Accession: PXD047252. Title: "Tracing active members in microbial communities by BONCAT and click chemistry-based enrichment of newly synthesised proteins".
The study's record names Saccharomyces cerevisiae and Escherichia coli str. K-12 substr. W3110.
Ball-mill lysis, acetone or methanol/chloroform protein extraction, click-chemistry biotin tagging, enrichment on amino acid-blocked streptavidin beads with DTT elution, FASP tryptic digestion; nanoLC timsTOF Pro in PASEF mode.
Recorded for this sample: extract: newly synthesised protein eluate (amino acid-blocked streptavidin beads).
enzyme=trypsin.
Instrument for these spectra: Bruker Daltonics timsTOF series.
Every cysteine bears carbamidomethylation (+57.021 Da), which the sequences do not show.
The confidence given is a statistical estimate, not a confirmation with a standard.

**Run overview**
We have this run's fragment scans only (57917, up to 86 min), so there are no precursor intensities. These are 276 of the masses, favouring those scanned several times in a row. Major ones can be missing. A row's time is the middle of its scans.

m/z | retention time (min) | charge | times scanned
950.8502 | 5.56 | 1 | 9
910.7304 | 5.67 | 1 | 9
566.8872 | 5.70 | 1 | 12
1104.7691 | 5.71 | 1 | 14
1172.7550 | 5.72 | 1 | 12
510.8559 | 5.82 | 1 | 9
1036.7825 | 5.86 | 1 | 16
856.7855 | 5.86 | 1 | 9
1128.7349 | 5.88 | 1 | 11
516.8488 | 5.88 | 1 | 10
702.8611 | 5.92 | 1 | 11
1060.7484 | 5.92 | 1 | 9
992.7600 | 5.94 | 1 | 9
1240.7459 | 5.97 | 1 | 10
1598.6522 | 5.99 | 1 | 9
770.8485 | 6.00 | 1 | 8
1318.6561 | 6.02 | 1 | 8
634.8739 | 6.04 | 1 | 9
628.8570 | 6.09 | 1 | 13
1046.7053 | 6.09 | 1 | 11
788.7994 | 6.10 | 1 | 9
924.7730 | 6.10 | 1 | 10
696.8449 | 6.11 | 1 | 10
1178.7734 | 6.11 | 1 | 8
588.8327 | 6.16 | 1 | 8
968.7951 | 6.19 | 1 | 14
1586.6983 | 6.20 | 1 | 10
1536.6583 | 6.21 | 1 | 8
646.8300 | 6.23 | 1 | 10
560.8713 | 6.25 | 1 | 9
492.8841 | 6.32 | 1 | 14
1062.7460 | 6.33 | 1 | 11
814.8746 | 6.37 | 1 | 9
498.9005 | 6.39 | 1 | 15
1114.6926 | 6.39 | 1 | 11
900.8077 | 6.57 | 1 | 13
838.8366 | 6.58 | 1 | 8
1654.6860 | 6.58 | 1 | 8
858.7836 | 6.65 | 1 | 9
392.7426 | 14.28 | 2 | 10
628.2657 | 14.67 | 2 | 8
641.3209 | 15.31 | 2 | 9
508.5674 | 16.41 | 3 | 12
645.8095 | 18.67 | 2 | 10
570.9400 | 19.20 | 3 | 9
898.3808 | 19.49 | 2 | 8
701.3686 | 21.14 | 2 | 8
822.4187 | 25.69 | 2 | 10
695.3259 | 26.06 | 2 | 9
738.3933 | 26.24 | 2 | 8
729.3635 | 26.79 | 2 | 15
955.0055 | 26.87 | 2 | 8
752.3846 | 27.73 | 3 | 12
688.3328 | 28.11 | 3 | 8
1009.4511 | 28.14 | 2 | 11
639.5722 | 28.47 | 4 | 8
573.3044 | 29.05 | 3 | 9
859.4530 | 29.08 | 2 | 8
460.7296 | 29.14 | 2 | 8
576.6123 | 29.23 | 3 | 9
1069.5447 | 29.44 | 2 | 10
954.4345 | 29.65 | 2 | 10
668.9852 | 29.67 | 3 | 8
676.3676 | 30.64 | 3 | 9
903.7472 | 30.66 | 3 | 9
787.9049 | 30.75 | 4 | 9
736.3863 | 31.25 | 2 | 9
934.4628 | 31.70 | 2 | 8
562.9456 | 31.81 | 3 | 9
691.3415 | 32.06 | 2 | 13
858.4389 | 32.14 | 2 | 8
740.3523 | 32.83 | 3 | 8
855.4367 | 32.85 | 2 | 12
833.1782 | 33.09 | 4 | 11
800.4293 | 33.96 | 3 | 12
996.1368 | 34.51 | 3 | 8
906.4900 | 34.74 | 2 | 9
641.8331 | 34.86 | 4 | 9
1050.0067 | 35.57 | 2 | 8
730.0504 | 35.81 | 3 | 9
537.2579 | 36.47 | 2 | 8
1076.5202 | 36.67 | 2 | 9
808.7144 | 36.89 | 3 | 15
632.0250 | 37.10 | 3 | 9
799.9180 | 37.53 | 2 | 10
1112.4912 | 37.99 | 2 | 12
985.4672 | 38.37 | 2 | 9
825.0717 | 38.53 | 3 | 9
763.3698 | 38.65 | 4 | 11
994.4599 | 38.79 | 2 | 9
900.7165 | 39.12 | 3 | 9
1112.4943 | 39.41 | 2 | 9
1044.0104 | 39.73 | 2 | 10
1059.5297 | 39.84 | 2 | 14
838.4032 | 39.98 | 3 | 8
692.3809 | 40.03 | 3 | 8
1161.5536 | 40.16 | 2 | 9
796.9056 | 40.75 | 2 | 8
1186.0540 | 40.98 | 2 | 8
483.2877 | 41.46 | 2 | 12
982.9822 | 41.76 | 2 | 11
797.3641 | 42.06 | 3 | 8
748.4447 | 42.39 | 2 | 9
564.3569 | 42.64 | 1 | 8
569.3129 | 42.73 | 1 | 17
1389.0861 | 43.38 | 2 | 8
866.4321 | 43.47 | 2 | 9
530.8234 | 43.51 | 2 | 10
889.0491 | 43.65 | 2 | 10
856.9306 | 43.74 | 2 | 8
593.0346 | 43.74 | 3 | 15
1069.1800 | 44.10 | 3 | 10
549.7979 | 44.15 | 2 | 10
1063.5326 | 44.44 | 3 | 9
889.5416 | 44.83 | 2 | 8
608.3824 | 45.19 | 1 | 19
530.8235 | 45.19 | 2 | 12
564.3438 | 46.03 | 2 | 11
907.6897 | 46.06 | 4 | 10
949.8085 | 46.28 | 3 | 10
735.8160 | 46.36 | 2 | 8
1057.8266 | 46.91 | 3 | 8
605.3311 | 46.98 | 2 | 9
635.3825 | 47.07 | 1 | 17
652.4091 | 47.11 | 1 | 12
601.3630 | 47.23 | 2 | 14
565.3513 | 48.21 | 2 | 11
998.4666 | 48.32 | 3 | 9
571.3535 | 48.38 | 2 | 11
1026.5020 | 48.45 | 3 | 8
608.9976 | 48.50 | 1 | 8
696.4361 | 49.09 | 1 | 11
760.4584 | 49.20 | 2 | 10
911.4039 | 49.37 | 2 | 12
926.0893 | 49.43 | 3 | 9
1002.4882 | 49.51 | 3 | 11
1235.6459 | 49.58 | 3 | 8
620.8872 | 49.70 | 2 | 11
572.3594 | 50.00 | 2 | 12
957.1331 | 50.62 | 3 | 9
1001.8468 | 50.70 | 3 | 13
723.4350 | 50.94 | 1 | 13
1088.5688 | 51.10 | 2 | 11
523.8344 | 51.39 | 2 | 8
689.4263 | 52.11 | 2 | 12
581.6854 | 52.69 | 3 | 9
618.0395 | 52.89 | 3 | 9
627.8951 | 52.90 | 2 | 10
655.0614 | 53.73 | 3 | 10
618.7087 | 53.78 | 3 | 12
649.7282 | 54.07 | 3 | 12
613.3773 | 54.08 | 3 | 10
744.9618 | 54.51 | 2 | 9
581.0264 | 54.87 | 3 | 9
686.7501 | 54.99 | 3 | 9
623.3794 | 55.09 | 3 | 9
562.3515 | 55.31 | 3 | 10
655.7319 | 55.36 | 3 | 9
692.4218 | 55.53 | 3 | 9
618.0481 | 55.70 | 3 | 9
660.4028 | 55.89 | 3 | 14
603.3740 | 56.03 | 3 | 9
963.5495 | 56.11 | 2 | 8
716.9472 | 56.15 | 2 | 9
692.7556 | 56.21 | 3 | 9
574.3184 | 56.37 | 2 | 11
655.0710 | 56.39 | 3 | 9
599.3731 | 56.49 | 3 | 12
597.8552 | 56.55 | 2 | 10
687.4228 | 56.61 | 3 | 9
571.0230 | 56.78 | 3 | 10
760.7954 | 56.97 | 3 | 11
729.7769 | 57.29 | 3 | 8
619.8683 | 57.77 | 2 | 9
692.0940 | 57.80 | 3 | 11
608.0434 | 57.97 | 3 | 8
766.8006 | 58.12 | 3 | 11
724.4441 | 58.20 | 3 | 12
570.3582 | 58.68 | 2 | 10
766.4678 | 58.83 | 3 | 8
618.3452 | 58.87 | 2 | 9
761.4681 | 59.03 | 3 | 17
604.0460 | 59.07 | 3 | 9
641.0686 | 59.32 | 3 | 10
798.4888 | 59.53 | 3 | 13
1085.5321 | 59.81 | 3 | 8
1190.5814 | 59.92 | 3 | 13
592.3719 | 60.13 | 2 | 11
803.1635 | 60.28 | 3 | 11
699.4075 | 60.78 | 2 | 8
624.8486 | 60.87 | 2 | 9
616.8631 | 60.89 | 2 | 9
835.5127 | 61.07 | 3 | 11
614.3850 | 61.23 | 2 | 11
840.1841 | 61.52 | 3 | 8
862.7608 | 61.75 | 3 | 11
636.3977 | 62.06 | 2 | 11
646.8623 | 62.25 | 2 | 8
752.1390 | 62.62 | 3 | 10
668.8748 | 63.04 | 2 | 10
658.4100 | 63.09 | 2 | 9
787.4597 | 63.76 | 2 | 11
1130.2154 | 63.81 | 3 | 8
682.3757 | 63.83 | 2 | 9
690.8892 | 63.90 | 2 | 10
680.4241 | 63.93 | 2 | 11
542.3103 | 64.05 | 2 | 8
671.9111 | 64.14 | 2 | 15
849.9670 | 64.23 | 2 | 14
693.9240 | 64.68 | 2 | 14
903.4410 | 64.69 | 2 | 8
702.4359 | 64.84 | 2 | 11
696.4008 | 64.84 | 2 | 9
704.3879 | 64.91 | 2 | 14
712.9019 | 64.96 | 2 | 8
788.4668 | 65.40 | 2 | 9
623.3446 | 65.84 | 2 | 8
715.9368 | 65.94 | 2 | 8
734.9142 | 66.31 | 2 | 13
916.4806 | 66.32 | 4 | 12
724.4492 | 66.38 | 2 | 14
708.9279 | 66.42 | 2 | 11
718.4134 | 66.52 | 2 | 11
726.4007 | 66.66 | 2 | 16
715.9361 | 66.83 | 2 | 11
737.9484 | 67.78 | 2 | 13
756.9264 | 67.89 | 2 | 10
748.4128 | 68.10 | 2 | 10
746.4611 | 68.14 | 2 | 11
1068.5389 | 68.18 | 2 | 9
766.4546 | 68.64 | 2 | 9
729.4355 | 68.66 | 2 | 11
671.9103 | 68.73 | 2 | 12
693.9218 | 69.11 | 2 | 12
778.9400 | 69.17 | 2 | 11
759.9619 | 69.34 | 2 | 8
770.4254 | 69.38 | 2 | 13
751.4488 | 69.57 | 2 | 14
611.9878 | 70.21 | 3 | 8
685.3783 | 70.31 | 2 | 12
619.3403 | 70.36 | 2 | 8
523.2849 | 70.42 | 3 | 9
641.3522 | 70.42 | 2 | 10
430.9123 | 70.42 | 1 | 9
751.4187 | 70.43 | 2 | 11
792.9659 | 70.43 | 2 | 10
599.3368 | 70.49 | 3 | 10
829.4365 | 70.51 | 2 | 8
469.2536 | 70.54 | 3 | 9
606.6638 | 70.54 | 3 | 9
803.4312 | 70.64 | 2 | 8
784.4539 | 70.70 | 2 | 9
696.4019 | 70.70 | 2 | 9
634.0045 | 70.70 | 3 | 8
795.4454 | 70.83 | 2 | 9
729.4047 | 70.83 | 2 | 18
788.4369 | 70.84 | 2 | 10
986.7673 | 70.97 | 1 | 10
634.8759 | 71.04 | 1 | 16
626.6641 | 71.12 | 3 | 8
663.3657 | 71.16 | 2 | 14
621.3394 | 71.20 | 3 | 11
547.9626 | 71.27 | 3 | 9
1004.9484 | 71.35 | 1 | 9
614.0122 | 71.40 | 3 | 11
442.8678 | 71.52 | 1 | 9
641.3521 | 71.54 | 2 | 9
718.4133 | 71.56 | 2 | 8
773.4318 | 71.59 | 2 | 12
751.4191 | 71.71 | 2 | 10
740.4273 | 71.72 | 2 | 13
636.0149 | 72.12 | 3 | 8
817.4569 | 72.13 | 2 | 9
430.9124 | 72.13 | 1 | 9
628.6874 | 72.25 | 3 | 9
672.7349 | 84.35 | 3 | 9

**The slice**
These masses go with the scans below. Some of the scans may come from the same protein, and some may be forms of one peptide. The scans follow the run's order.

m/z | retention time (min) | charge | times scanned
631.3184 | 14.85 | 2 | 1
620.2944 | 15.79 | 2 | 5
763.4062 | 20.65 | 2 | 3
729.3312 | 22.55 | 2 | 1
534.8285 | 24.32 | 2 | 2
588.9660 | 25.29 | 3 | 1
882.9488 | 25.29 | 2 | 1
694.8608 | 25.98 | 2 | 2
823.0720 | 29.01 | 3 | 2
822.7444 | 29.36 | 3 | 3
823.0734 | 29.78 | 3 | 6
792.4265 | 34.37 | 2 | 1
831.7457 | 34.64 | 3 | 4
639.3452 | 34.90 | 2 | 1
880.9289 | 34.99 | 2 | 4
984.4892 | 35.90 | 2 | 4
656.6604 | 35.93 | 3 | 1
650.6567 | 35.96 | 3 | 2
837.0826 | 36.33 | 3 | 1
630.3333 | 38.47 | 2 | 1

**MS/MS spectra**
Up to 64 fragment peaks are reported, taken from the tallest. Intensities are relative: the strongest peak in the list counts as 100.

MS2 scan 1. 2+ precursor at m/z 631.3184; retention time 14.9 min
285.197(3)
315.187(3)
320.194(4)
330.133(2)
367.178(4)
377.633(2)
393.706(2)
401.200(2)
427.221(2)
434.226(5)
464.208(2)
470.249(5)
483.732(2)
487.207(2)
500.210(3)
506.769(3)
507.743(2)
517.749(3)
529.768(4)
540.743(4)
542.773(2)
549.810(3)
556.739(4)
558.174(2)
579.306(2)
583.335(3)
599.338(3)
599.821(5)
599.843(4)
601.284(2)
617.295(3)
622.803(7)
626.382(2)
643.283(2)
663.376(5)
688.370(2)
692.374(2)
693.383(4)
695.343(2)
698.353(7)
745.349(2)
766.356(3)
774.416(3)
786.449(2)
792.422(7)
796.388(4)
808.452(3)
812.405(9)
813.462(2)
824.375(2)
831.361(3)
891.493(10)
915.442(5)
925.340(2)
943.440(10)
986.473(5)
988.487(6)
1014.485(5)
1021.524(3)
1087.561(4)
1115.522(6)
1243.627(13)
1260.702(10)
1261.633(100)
ID: ANQRLDNMATK
Chance of being right: 99%
Source protein: Major outer membrane lipoprotein Lpp (lpp, P69778)
Identified fragments: {"470.249": "b4+", "583.335": "b5+", "698.353": "b6+", "812.405": "b7+", "943.440": "b8+", "1014.485": "b9+", "507.743": "b9++", "1115.522": "b10+", "529.768": "y9-H2O++", "622.803": "prec-NH3++", "1261.633": "prec+"}

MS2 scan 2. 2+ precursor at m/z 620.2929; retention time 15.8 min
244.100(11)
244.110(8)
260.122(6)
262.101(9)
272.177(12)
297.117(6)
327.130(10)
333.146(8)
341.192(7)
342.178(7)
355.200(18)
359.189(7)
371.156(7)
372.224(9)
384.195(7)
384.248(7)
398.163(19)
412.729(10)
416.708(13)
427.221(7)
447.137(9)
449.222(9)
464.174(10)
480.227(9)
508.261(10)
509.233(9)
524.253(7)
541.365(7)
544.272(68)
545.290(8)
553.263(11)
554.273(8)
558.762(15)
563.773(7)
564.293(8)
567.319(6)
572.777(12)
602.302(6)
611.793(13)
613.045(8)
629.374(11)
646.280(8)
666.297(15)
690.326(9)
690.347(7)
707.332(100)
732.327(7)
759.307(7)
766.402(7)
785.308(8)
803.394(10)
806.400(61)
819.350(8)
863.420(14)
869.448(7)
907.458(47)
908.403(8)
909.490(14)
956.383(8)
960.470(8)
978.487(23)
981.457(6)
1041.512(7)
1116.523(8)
ID: SSSATVYGDQPK
Chance of being right: 99%
Source protein: UDP-glucose 4-epimerase (galE, P09147)
Identified fragments: {"372.224": "y3+", "544.272": "y5+", "707.332": "y6+", "806.400": "y7+", "907.458": "y8+", "978.487": "y9+", "262.101": "b3+", "333.146": "b4+", "355.200": "y3-NH3+", "960.470": "y9-H2O+", "524.253": "y10-H2O++", "611.793": "prec-NH3++", "260.122": "internal SAT", "359.189": "internal SATV", "464.174": "internal YGDQ"}

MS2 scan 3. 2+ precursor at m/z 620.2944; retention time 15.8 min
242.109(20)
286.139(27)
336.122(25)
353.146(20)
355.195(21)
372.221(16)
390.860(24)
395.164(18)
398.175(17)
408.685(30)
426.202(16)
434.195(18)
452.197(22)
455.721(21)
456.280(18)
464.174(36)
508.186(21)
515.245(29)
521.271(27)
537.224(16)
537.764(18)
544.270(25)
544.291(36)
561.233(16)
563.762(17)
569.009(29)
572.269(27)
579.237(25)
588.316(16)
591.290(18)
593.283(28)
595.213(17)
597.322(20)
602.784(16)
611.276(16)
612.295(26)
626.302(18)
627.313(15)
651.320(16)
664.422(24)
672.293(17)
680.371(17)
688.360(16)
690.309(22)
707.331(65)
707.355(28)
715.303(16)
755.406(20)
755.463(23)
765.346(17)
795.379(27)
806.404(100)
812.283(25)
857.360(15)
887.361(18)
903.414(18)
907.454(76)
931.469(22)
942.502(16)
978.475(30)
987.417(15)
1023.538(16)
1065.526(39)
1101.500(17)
The same precursor as scan 2 and at about the same time. Recurring here: that scan's y3+, y5+, y6+, y7+, y8+ and y9+.
ID: SSSATVYGDQPK
Chance of being right: 99%
Source protein: UDP-glucose 4-epimerase (galE, P09147)
Identified fragments: {"372.221": "y3+", "544.270": "y5+", "707.331": "y6+", "806.404": "y7+", "907.454": "y8+", "978.475": "y9+", "1065.526": "y10+", "434.195": "b5+", "355.195": "y3-NH3+", "690.309": "y6-NH3+", "515.245": "b6-H2O+", "464.174": "internal YGDQ"}

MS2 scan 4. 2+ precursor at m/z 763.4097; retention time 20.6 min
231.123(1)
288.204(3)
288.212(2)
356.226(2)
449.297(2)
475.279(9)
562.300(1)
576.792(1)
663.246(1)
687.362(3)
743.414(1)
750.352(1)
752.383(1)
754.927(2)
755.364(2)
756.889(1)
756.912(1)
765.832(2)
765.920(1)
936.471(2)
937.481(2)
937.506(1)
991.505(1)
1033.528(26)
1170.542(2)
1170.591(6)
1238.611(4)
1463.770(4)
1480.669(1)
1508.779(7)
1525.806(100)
ID: LGGKHPTFVEGDIR
Chance of being right: 90%
Source protein: UDP-glucose 4-epimerase (galE, P09147)
Identified fragments: {"288.204": "y2+", "936.471": "y8+", "1033.528": "y9+", "1170.591": "y10+", "356.226": "b4+", "562.300": "b11++", "1238.611": "b12+", "576.792": "y10-H2O++", "475.279": "b5-H2O+", "1525.806": "prec+"}

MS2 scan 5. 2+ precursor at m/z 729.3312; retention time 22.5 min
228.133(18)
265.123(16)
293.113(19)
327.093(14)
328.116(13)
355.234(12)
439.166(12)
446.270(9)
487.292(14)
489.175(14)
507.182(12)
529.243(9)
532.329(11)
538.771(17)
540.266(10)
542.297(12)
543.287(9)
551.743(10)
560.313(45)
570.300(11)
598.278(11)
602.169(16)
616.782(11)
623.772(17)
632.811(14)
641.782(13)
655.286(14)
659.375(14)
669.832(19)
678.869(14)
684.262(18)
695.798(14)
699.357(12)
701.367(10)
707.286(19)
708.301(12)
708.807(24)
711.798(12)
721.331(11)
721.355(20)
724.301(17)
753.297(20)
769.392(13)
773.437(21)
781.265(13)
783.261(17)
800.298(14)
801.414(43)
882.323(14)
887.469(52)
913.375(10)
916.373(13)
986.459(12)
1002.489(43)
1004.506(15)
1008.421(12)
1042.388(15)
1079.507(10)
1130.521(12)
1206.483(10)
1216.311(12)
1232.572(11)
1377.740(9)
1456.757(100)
ID: EYYDNNVNGTLR
Chance of being right: 99%
Source protein: UDP-glucose 4-epimerase (galE, P09147)
Identified fragments: {"446.270": "y4+", "560.313": "y5+", "659.375": "y6+", "773.437": "y7+", "887.469": "y8+", "1002.489": "y9+", "293.113": "b2+", "542.297": "y5-H2O+", "543.287": "y5-NH3+", "781.265": "b6-H2O+", "265.123": "a2+", "507.182": "internal YDNN"}

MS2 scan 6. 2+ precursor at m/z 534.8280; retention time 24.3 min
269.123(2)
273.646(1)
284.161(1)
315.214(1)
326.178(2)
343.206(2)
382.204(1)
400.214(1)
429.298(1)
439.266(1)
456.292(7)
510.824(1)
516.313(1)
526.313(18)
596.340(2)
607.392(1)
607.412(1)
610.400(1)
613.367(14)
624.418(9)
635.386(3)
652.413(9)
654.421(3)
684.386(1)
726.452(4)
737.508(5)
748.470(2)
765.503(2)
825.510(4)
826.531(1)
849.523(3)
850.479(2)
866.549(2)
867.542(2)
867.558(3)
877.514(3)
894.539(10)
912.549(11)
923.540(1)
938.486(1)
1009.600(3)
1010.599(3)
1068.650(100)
ID: RSVLPVIER
Chance of being right: 99%
Source protein: UDP-glucose 4-epimerase (galE, P09147)
Identified fragments: {"516.313": "y4+", "613.367": "y5+", "726.452": "y6+", "825.510": "y7+", "912.549": "y8+", "343.206": "b3+", "456.292": "b4+", "652.413": "b6+", "765.503": "b7+", "894.539": "b8+", "400.214": "y3-NH3+", "596.340": "y5-NH3+", "326.178": "b3-NH3+", "439.266": "b4-NH3+", "635.386": "b6-NH3+", "748.470": "b7-NH3+", "877.514": "b8-NH3+", "315.214": "a3+", "624.418": "a6+", "866.549": "a8+", "526.313": "prec-NH3++", "1068.650": "prec+"}

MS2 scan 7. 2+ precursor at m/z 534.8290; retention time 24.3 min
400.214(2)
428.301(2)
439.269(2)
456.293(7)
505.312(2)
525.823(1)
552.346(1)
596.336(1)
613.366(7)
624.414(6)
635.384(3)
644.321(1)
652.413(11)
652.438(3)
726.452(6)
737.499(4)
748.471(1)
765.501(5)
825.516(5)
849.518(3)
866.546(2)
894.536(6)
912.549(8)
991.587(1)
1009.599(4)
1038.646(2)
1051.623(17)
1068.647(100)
The same precursor as scan 6 and at about the same time. The peaks in common include that scan's b4+, b6+, b7+, b8+, y5+, y6+, y7+ and y8+.
ID: RSVLPVIER
Chance of being right: 99%
Source protein: UDP-glucose 4-epimerase (galE, P09147)
Identified fragments: {"613.366": "y5+", "726.452": "y6+", "825.516": "y7+", "912.549": "y8+", "456.293": "b4+", "652.413": "b6+", "765.501": "b7+", "894.536": "b8+", "400.214": "y3-NH3+", "596.336": "y5-NH3+", "439.269": "b4-NH3+", "635.384": "b6-NH3+", "748.471": "b7-NH3+", "428.301": "a4+", "624.414": "a6+", "737.499": "a7+", "866.546": "a8+", "525.823": "prec-H2O++", "1068.647": "prec+"}

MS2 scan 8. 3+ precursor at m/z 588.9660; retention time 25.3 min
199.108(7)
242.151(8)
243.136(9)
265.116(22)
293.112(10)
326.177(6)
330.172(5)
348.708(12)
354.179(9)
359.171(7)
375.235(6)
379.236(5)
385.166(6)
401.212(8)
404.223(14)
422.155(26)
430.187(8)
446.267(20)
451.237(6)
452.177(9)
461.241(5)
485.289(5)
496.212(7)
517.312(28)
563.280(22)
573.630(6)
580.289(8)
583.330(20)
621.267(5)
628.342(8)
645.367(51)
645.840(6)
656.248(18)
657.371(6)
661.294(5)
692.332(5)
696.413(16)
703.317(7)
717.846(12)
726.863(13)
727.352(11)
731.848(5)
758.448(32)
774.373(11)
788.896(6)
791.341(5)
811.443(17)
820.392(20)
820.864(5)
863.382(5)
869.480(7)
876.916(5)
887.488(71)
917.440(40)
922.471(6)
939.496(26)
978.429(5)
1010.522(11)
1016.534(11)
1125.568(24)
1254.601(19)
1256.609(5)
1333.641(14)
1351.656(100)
ID: GLAATPEDAQDIHASIR
Chance of being right: 99%
Source protein: Triosephosphate isomerase (TPI1, P00942, Saccharomyces cerevisiae)
Identified fragments: {"375.235": "y3+", "446.267": "y4+", "583.330": "y5+", "696.413": "y6+", "348.708": "y6++", "811.443": "y7+", "939.496": "y8+", "1010.522": "y9+", "1125.568": "y10+", "563.280": "y10++", "1254.601": "y11+", "1351.656": "y12+", "726.863": "y13++", "242.151": "b3+", "922.471": "y8-NH3+", "461.241": "y8-H2O++", "1333.641": "y12-H2O+", "717.846": "y13-H2O++", "788.896": "y15-H2O++", "656.248": "internal PEDAQD"}

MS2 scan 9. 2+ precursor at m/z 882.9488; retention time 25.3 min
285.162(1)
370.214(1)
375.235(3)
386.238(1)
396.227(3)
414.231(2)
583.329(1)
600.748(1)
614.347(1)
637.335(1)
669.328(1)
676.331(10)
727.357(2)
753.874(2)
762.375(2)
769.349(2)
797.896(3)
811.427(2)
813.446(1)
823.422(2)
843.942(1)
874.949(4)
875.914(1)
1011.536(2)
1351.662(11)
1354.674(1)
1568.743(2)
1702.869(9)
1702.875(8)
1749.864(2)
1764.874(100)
The same neutral mass as scan 8, at another charge and at about the same time. Shared peaks include scan 8's y3+, y5+, y7+ and y12+.
ID: GLAATPEDAQDIHASIR
Chance of being right: 90%
Source protein: Triosephosphate isomerase (TPI1, P00942, Saccharomyces cerevisiae)
Identified fragments: {"375.235": "y3+", "583.329": "y5+", "811.427": "y7+", "1351.662": "y12+", "676.331": "y12++", "762.375": "y14++", "797.896": "y15++", "414.231": "b5+", "753.874": "y14-NH3++", "396.227": "b5-H2O+", "386.238": "a5+", "1764.874": "prec+"}

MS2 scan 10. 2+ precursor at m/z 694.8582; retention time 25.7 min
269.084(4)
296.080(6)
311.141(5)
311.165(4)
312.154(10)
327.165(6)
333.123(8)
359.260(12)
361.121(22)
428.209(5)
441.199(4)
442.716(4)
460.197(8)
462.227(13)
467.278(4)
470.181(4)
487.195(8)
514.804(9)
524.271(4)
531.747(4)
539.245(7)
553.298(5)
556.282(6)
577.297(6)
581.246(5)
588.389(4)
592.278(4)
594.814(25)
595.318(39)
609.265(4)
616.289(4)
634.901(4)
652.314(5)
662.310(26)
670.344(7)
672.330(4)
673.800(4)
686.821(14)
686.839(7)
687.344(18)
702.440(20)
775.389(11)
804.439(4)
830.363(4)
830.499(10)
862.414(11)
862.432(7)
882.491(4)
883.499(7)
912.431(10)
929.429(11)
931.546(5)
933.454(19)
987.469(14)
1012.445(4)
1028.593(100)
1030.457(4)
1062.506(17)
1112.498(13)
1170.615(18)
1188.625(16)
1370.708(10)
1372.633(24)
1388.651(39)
ID: AECPTQTEIVLK
Chance of being right: 99%
Source protein: Large ribosomal subunit protein uL6 (rplF, P0AG57)
Identified fragments: {"359.260": "y3+", "702.440": "y6+", "830.499": "y7+", "931.546": "y8+", "1028.593": "y9+", "514.804": "y9++", "1188.625": "y10+", "594.814": "y10++", "361.121": "b3+", "1030.457": "b9+", "1170.615": "y10-H2O+", "1012.445": "b9-H2O+", "1112.498": "b10-NH3+", "333.123": "a3+", "327.165": "internal PTQ", "487.195": "internal CPTQ", "670.344": "internal PTQTEI"}

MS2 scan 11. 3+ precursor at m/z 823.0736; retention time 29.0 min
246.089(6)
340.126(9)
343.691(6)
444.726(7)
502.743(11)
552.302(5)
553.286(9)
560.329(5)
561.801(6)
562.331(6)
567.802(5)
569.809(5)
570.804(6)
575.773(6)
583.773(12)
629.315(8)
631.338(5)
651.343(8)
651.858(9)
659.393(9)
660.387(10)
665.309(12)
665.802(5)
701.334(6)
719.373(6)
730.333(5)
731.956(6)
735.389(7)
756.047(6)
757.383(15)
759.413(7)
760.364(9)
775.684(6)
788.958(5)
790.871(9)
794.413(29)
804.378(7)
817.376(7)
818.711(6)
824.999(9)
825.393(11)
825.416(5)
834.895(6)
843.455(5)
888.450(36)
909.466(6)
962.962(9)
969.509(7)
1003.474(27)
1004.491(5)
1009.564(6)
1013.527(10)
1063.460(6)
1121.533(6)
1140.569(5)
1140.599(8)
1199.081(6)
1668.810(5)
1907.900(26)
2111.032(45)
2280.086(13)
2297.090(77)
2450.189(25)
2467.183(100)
ID: AVGESVQKPLEYYDNNVN(deam)GTLR
Chance of being right: 75%
Competing matches: AVGESVQKPLEYYDNN(deam)VNGTLR (10%)
The fragments leave the site open.
Source protein: UDP-glucose 4-epimerase (galE, P09147)
Identified fragments, taking the likeliest candidate: {"888.450": "y8+", "444.726": "y8++", "1003.474": "y9+", "583.773": "y10++", "665.309": "y11++", "834.895": "y14++", "962.962": "y16++", "2111.032": "y18+", "2297.090": "y20+", "1009.564": "b10+", "569.809": "b11++", "651.343": "b12++", "757.383": "y7-NH3+", "1907.900": "y16-NH3+", "2280.086": "y20-NH3+"}

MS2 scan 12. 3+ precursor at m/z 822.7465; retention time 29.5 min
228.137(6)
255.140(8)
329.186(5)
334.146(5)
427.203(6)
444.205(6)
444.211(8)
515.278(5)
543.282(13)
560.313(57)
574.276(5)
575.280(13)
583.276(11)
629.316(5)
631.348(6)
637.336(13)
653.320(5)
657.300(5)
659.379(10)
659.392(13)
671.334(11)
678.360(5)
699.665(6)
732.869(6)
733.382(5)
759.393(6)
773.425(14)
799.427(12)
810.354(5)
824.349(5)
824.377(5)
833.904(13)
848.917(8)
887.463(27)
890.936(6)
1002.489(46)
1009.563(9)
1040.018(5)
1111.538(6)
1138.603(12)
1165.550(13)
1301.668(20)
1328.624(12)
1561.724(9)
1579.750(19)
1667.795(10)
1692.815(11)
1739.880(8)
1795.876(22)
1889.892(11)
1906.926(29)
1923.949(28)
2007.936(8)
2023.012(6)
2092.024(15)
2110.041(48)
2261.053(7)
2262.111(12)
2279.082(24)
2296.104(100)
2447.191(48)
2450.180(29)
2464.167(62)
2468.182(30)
Relative to scan 5, this peptide measures about 1008.57 Da heavier. The peaks in common include scan 5's y5+, y6+, y7+, y8+ and y9+. Moved by the same mass: that scan's b2+ to 1301.668 (b12+ here).
ID: AVGESVQKPLEYYDNNVNGTLR
Chance of being right: 99%
Source protein: UDP-glucose 4-epimerase (galE, P09147)
Identified fragments: {"560.313": "y5+", "659.379": "y6+", "773.425": "y7+", "887.463": "y8+", "1002.489": "y9+", "1165.550": "y10+", "583.276": "y10++", "1328.624": "y11+", "1667.795": "y14+", "1795.876": "y15+", "1923.949": "y16+", "2023.012": "y17+", "2110.041": "y18+", "2296.104": "y20+", "228.137": "b3+", "444.211": "b5+", "543.282": "b6+", "671.334": "b7+", "799.427": "b8+", "1009.563": "b10+", "1138.603": "b11+", "1301.668": "b12+", "732.869": "b13++", "1579.750": "b14+", "1906.926": "b17+", "574.276": "y10-H2O++", "2092.024": "y18-H2O+", "1111.538": "y19-NH3++", "2279.082": "y20-NH3+", "653.320": "b7-H2O+", "1561.724": "b14-H2O+", "1889.892": "b17-NH3+", "515.278": "a6+", "444.205": "internal ESVQ"}

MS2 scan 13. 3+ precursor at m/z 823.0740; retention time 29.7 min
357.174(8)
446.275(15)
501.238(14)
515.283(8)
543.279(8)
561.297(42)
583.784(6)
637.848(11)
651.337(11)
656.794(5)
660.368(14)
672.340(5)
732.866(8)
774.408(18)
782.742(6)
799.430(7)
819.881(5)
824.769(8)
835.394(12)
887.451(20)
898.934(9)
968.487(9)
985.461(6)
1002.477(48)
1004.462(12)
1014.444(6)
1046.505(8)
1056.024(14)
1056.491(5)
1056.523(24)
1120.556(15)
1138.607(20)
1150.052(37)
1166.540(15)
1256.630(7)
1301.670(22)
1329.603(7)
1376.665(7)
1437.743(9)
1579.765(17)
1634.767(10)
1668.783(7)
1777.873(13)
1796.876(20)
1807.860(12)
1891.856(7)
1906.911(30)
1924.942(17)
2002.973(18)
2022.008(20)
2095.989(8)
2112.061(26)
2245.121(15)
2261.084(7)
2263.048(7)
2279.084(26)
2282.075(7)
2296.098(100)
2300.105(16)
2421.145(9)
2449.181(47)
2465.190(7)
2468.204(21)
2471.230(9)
Compared with scan 12, this peptide measures about 0.98 Da heavier. The peaks in common include scan 12's b6+, b8+, b11+, b12+, b13++, b14+ and b17+. Moved by the same mass: that scan's y5+ to 561.297, y6+ to 660.368, y7+ to 774.408, y10+ to 1166.540, y11+ to 1329.603.
ID: AVGESVQKPLEYYDNNVN(deam)GTLR
Chance of being right: 98%
Source protein: UDP-glucose 4-epimerase (galE, P09147)
Identified fragments: {"446.275": "y4+", "561.297": "y5+", "660.368": "y6+", "774.408": "y7+", "1166.540": "y10+", "583.784": "y10++", "1329.603": "y11+", "1668.783": "y14+", "1796.876": "y15+", "898.934": "y15++", "1924.942": "y16+", "1056.024": "y18++", "1120.556": "y19++", "357.174": "b4+", "543.279": "b6+", "799.430": "b8+", "1138.607": "b11+", "1301.670": "b12+", "651.337": "b12++", "732.866": "b13++", "1579.765": "b14+", "1807.860": "b16+", "1906.911": "b17+", "985.461": "y9-H2O+", "656.794": "y11-NH3++", "2279.084": "y20-H2O+", "1002.477": "b18-H2O++", "515.283": "a6+", "1056.523": "y18++ isotope"}

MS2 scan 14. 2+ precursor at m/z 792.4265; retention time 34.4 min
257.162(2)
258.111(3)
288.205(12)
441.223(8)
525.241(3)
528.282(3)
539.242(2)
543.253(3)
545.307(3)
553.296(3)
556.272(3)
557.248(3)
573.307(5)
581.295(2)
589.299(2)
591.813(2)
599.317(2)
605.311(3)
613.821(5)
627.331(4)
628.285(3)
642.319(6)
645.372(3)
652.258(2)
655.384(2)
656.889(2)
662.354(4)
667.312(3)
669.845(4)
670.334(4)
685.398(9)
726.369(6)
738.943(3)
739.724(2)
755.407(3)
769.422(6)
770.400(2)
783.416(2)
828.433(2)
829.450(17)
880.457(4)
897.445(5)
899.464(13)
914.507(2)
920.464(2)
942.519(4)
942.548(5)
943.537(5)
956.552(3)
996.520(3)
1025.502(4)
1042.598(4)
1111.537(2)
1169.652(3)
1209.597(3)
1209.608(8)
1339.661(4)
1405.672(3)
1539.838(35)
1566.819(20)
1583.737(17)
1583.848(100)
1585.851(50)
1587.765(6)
ID: no reliable match

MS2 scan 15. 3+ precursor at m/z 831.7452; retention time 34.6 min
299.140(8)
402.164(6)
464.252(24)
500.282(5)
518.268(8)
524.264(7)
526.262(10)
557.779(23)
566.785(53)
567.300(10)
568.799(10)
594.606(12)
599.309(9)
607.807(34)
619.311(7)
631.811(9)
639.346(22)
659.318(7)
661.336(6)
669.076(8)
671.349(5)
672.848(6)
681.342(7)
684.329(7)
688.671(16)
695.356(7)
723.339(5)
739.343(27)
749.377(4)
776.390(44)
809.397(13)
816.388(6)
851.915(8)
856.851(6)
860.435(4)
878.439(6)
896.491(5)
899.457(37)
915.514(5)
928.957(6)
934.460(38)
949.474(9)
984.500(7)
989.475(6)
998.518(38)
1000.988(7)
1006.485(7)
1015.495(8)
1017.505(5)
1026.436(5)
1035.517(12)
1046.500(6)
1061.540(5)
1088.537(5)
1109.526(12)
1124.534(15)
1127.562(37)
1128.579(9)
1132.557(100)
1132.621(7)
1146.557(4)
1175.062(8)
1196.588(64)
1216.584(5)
ID: GDQPKIPYVESFPTGTPQSPYGK
Chance of being right: 99%
Source protein: UDP-glucose 4-epimerase (galE, P09147)
Identified fragments: {"464.252": "y4+", "776.390": "y7+", "934.460": "y9+", "1035.517": "y10+", "518.268": "y10++", "1132.557": "y11+", "566.785": "y11++", "984.500": "y18++", "526.262": "b5+", "639.346": "b6+", "899.457": "b8+", "998.518": "b9+", "1127.562": "b10+", "607.807": "b11++", "681.342": "b12++", "1015.495": "b19++", "661.336": "y6-H2O+", "1017.505": "y10-H2O+", "557.779": "y11-H2O++", "631.811": "y12-NH3++", "739.343": "y14-H2O++", "1088.537": "y20-NH3++", "1196.588": "b11-H2O+", "1006.485": "b19-H2O++", "723.339": "internal PYVESF"}

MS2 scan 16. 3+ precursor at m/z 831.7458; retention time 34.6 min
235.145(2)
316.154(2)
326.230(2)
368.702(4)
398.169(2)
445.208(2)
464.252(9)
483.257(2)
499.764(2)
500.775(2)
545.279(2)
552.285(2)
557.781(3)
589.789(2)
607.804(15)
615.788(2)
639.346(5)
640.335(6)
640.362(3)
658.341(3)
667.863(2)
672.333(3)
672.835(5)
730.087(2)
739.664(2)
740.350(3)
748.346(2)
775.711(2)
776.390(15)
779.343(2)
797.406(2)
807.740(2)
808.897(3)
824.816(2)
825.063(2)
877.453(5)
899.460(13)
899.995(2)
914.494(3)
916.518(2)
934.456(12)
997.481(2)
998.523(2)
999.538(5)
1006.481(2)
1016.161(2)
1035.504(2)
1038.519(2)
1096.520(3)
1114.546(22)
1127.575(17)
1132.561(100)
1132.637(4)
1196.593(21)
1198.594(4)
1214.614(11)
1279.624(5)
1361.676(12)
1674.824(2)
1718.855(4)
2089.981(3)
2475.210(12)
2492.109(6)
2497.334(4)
Same precursor as scan 15 and at about the same time. The peaks in common include that scan's b9+, b10+, b11++, y4+, y7+, y9+, y10+ and y11+.
ID: GDQPKIPYVESFPTGTPQSPYGK
Chance of being right: 99%
Source protein: UDP-glucose 4-epimerase (galE, P09147)
Identified fragments: {"464.252": "y4+", "776.390": "y7+", "877.453": "y8+", "934.456": "y9+", "1035.504": "y10+", "1132.561": "y11+", "1279.624": "y12+", "748.346": "y14++", "398.169": "b4+", "639.346": "b6+", "368.702": "b7++", "899.460": "b8+", "998.523": "b9+", "499.764": "b9++", "1127.575": "b10+", "1214.614": "b11+", "607.804": "b11++", "1361.676": "b12+", "808.897": "b15++", "1114.546": "y11-H2O+", "557.781": "y11-H2O++", "1196.593": "b11-H2O+", "672.333": "b12-H2O++", "672.835": "b12-NH3++", "1006.481": "b19-H2O++"}

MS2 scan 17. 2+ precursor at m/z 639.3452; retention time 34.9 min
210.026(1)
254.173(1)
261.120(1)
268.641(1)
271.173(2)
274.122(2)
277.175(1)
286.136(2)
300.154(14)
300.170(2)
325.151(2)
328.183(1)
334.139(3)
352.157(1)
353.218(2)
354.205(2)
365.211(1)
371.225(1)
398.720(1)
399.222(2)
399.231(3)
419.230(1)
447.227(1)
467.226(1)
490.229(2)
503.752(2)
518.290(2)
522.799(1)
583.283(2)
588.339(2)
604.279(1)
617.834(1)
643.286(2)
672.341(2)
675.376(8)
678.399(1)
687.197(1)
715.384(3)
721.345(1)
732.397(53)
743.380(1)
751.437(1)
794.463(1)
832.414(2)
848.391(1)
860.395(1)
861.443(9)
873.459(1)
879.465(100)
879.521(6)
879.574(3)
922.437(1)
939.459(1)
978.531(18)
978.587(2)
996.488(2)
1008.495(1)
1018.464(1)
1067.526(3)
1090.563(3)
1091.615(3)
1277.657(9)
ID: ADLVFGSNSVLR
Chance of being right: 99%
Source protein: Catalase-peroxidase 1 (katG1, Q7A978) (or a close relative)
Identified fragments: {"588.339": "y5+", "675.376": "y6+", "732.397": "y7+", "879.465": "y8+", "978.531": "y9+", "1091.615": "y10+", "300.154": "b3+", "399.222": "b4+", "271.173": "y2-NH3+", "371.225": "a4+", "328.183": "internal DLV"}

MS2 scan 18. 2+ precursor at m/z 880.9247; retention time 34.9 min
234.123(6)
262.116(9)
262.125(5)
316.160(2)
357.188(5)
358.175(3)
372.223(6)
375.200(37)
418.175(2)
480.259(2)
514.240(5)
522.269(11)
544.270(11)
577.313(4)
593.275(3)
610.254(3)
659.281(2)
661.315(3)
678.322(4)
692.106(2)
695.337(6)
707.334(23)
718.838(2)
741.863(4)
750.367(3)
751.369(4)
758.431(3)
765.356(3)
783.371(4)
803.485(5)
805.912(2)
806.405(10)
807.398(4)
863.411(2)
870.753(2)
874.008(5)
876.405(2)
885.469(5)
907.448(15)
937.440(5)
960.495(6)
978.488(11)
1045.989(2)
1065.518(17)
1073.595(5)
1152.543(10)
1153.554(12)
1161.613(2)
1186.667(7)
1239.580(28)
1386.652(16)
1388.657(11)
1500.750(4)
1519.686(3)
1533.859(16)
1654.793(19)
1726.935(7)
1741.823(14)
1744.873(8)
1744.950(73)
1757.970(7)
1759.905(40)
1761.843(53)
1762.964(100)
Against scan 3, this peptide measures about 521.26 Da heavier. Shared peaks include scan 3's y3+, y5+, y6+, y7+, y8+, y9+ and y10+.
ID: NFIFSSSATVYGDQPK
Chance of being right: 99%
Source protein: UDP-glucose 4-epimerase (galE, P09147)
Identified fragments: {"372.223": "y3+", "544.270": "y5+", "707.334": "y6+", "806.405": "y7+", "907.448": "y8+", "978.488": "y9+", "1065.518": "y10+", "1152.543": "y11+", "1239.580": "y12+", "1386.652": "y13+", "750.367": "y14++", "262.116": "b2+", "375.200": "b3+", "522.269": "b4+", "783.371": "b7+", "741.863": "y14-NH3++", "357.188": "b3-H2O+", "358.175": "b3-NH3+", "678.322": "b6-H2O+", "765.356": "b7-H2O+", "937.440": "b9-H2O+", "234.123": "a2+", "1153.554": "y11+ isotope"}

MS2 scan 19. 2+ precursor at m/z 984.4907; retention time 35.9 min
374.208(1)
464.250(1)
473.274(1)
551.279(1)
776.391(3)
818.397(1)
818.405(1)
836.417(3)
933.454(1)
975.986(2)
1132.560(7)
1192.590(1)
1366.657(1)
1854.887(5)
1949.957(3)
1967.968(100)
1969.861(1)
Relative to scan 15, this peptide measures about 525.25 Da lighter. The peaks in common include that scan's y4+, y7+ and y11+. Shifted by that mass: that scan's b8+ to 374.208 (b3+ here), b9+ to 473.274 (b4+ here).
ID: IPYVESFPTGTPQSPYGK
Chance of being right: 99%
Source protein: UDP-glucose 4-epimerase (galE, P09147)
Identified fragments: {"464.250": "y4+", "551.279": "y5+", "776.391": "y7+", "1132.560": "y11+", "1366.657": "y13+", "1854.887": "y17+", "374.208": "b3+", "473.274": "b4+", "836.417": "b7+", "1192.590": "b11+", "818.405": "b7-H2O+", "975.986": "prec-NH3++", "1967.968": "prec+"}

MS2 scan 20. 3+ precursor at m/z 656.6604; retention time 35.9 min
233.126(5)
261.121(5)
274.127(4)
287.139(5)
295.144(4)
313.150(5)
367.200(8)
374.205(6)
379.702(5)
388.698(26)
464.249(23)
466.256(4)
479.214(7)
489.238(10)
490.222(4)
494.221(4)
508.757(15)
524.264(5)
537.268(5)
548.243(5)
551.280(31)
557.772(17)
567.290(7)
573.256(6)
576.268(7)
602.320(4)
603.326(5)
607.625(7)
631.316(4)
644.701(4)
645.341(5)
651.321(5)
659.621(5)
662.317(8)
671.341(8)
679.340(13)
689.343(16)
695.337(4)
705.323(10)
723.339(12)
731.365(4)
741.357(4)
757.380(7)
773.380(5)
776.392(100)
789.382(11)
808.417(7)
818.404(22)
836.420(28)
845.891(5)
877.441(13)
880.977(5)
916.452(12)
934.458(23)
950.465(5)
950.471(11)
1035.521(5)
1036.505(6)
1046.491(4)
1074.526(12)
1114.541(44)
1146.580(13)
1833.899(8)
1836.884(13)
The same neutral mass as scan 19, in a different charge state and at about the same time. Shared peaks include scan 19's b3+, b7+, y4+, y5+ and y7+.
ID: IPYVESFPTGTPQSPYGK
Chance of being right: 99%
Source protein: UDP-glucose 4-epimerase (galE, P09147)
Identified fragments: {"367.200": "y3+", "464.249": "y4+", "551.280": "y5+", "679.340": "y6+", "776.392": "y7+", "388.698": "y7++", "877.441": "y8+", "934.458": "y9+", "1035.521": "y10+", "374.205": "b3+", "602.320": "b5+", "689.343": "b6+", "836.420": "b7+", "662.317": "y6-NH3+", "379.702": "y7-H2O++", "916.452": "y9-H2O+", "1114.541": "y11-H2O+", "557.772": "y11-H2O++", "631.316": "y12-H2O++", "789.382": "y15-NH3++", "1836.884": "y17-H2O+", "671.341": "b6-H2O+", "818.404": "b7-H2O+", "808.417": "a7+", "233.126": "internal PY-CO", "261.121": "internal PY", "313.150": "internal PQS", "479.214": "internal YVES", "576.268": "internal PYVES"}

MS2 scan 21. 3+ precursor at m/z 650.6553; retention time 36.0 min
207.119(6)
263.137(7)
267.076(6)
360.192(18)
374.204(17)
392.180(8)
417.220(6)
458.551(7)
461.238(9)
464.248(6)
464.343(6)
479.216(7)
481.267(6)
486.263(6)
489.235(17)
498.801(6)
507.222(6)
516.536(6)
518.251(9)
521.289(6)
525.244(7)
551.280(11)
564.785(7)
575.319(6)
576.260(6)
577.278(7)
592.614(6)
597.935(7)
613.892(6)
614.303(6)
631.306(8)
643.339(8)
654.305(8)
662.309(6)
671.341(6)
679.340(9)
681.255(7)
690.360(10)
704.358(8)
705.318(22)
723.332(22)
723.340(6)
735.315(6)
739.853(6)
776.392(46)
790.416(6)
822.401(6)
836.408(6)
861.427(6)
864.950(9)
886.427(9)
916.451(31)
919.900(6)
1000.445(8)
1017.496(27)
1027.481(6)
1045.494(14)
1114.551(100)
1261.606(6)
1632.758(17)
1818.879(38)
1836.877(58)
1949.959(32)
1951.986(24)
Relative to scan 20, the neutral mass is about 18.02 Da lighter. Shared peaks include scan 20's b3+, b7+, y4+, y5+, y6+ and y7+. Moved by the same mass: scan 20's y9+ to 916.451, y10+ to 1017.496.
ID: IPYVESFPTGT(-h2o)PQSPYGK
Chance of being right: 75%
Competing matches: IPYVESFPT(-h2o)GTPQSPYGK (15%)
The fragments leave the site open.
Source protein: UDP-glucose 4-epimerase (galE, P09147)
Identified fragments, taking the likeliest candidate: {"464.248": "y4+", "551.280": "y5+", "679.340": "y6+", "776.392": "y7+", "916.451": "y9+", "1017.496": "y10+", "1114.551": "y11+", "1261.606": "y12+", "631.306": "y12++", "1836.877": "y17+", "374.204": "b3+", "836.408": "b7+", "662.309": "y6-NH3+", "1818.879": "y17-H2O+", "671.341": "b6-H2O+", "1949.959": "prec+", "263.137": "internal YV", "360.192": "internal PYV", "392.180": "internal YVE", "489.235": "internal PYVE", "576.260": "internal PYVES", "723.332": "internal PYVESF"}

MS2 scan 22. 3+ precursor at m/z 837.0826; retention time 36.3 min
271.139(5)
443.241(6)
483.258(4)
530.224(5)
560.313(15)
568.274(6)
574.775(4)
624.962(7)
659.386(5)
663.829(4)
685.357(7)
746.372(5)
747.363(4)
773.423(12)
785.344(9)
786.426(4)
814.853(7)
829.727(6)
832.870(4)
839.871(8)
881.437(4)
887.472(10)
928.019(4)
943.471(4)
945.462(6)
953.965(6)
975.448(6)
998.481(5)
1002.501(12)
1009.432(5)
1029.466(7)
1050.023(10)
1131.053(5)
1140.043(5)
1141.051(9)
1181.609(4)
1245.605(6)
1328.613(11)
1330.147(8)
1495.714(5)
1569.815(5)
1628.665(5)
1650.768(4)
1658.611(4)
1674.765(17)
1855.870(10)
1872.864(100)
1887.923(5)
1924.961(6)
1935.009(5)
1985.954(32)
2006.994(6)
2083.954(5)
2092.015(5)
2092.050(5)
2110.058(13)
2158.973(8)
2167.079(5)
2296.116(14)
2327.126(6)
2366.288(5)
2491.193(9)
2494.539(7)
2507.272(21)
ID: (carb)-AVGESVQKPLEYYDNNVNGTLR
Chance of being right: 40%
Source protein: UDP-glucose 4-epimerase (galE, P09147), if the peptide is right
Identified fragments: {"560.313": "y5+", "659.386": "y6+", "773.423": "y7+", "887.472": "y8+", "1002.501": "y9+", "1328.613": "y11+", "2110.058": "y18+", "2296.116": "y20+", "271.139": "b3+", "1181.609": "b11+", "975.448": "b17++", "574.775": "y10-NH3++", "1650.768": "y14-NH3+", "953.965": "y16-NH3++", "2092.050": "y18-H2O+", "1140.043": "y20-NH3++", "568.274": "b6-H2O+", "663.829": "b12-H2O++"}

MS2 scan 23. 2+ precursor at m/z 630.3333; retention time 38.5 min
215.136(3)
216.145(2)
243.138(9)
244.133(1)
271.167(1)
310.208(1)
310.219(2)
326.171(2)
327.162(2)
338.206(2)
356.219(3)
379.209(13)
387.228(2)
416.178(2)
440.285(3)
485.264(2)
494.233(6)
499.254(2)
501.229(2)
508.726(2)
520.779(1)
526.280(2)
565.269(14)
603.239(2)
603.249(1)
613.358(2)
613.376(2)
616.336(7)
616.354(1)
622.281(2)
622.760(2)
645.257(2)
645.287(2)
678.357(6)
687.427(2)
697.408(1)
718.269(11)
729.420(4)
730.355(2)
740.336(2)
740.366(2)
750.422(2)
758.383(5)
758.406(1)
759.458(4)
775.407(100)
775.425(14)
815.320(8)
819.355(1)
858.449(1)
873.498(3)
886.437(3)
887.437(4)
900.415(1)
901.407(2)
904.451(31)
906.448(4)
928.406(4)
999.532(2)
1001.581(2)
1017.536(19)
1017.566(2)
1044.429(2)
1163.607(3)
ID: ELLEPIADGFR
Chance of being right: 99%
Source protein: Catalase-peroxidase 1 (katG1, Q7A978) (or a close relative)
Identified fragments: {"379.209": "y3+", "494.233": "y4+", "565.269": "y5+", "678.357": "y6+", "775.407": "y7+", "904.451": "y8+", "1017.536": "y9+", "243.138": "b2+", "356.219": "b3+", "485.264": "b4+", "758.383": "y7-NH3+", "886.437": "y8-H2O+", "887.437": "y8-NH3+", "999.532": "y9-H2O+", "338.206": "b3-H2O+", "215.136": "a2+"}

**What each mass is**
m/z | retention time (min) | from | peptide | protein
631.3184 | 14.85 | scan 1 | ANQRLDNMATK | lpp
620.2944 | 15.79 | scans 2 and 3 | SSSATVYGDQPK | galE
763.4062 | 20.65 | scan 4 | LGGKHPTFVEGDIR | galE
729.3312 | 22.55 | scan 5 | EYYDNNVNGTLR | galE
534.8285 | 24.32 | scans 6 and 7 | RSVLPVIER | galE
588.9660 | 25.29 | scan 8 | GLAATPEDAQDIHASIR | TPI1
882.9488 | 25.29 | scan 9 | GLAATPEDAQDIHASIR | TPI1
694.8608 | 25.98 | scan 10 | AECPTQTEIVLK | rplF
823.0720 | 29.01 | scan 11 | AVGESVQKPLEYYDNNVN(deam)GTLR (site uncertain) | galE
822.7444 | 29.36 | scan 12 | AVGESVQKPLEYYDNNVNGTLR | galE
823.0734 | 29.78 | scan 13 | AVGESVQKPLEYYDNNVN(deam)GTLR | galE
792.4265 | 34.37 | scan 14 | no label | -
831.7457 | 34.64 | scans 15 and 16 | GDQPKIPYVESFPTGTPQSPYGK | galE
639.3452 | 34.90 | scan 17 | ADLVFGSNSVLR | katG1 (or a close relative)
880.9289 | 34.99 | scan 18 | NFIFSSSATVYGDQPK | galE
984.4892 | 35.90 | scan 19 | IPYVESFPTGTPQSPYGK | galE
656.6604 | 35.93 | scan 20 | IPYVESFPTGTPQSPYGK | galE
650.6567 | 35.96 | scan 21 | IPYVESFPTGT(-h2o)PQSPYGK (site uncertain) | galE
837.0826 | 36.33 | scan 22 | (carb)-AVGESVQKPLEYYDNNVNGTLR (only a guess) | galE, if the peptide is right
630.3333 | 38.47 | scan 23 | ELLEPIADGFR | katG1 (or a close relative)

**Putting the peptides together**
- Scans 2, 3, 4, 5, 6, 7, 11, 12, 13, 15, 16, 18, 19, 20 and 21: 8 peptides of UDP-glucose 4-epimerase (galE, P09147). These scans cover residues 38-60, 85-106 and 118-151 of its 338 residues. Scan 22 may belong here too.
- Scans 17 and 23: 2 peptides of Catalase-peroxidase 1 (katG1, Q7A978). These scans cover residues 570-580 and 680-691 of its 726 residues. Each could also come from a close relative.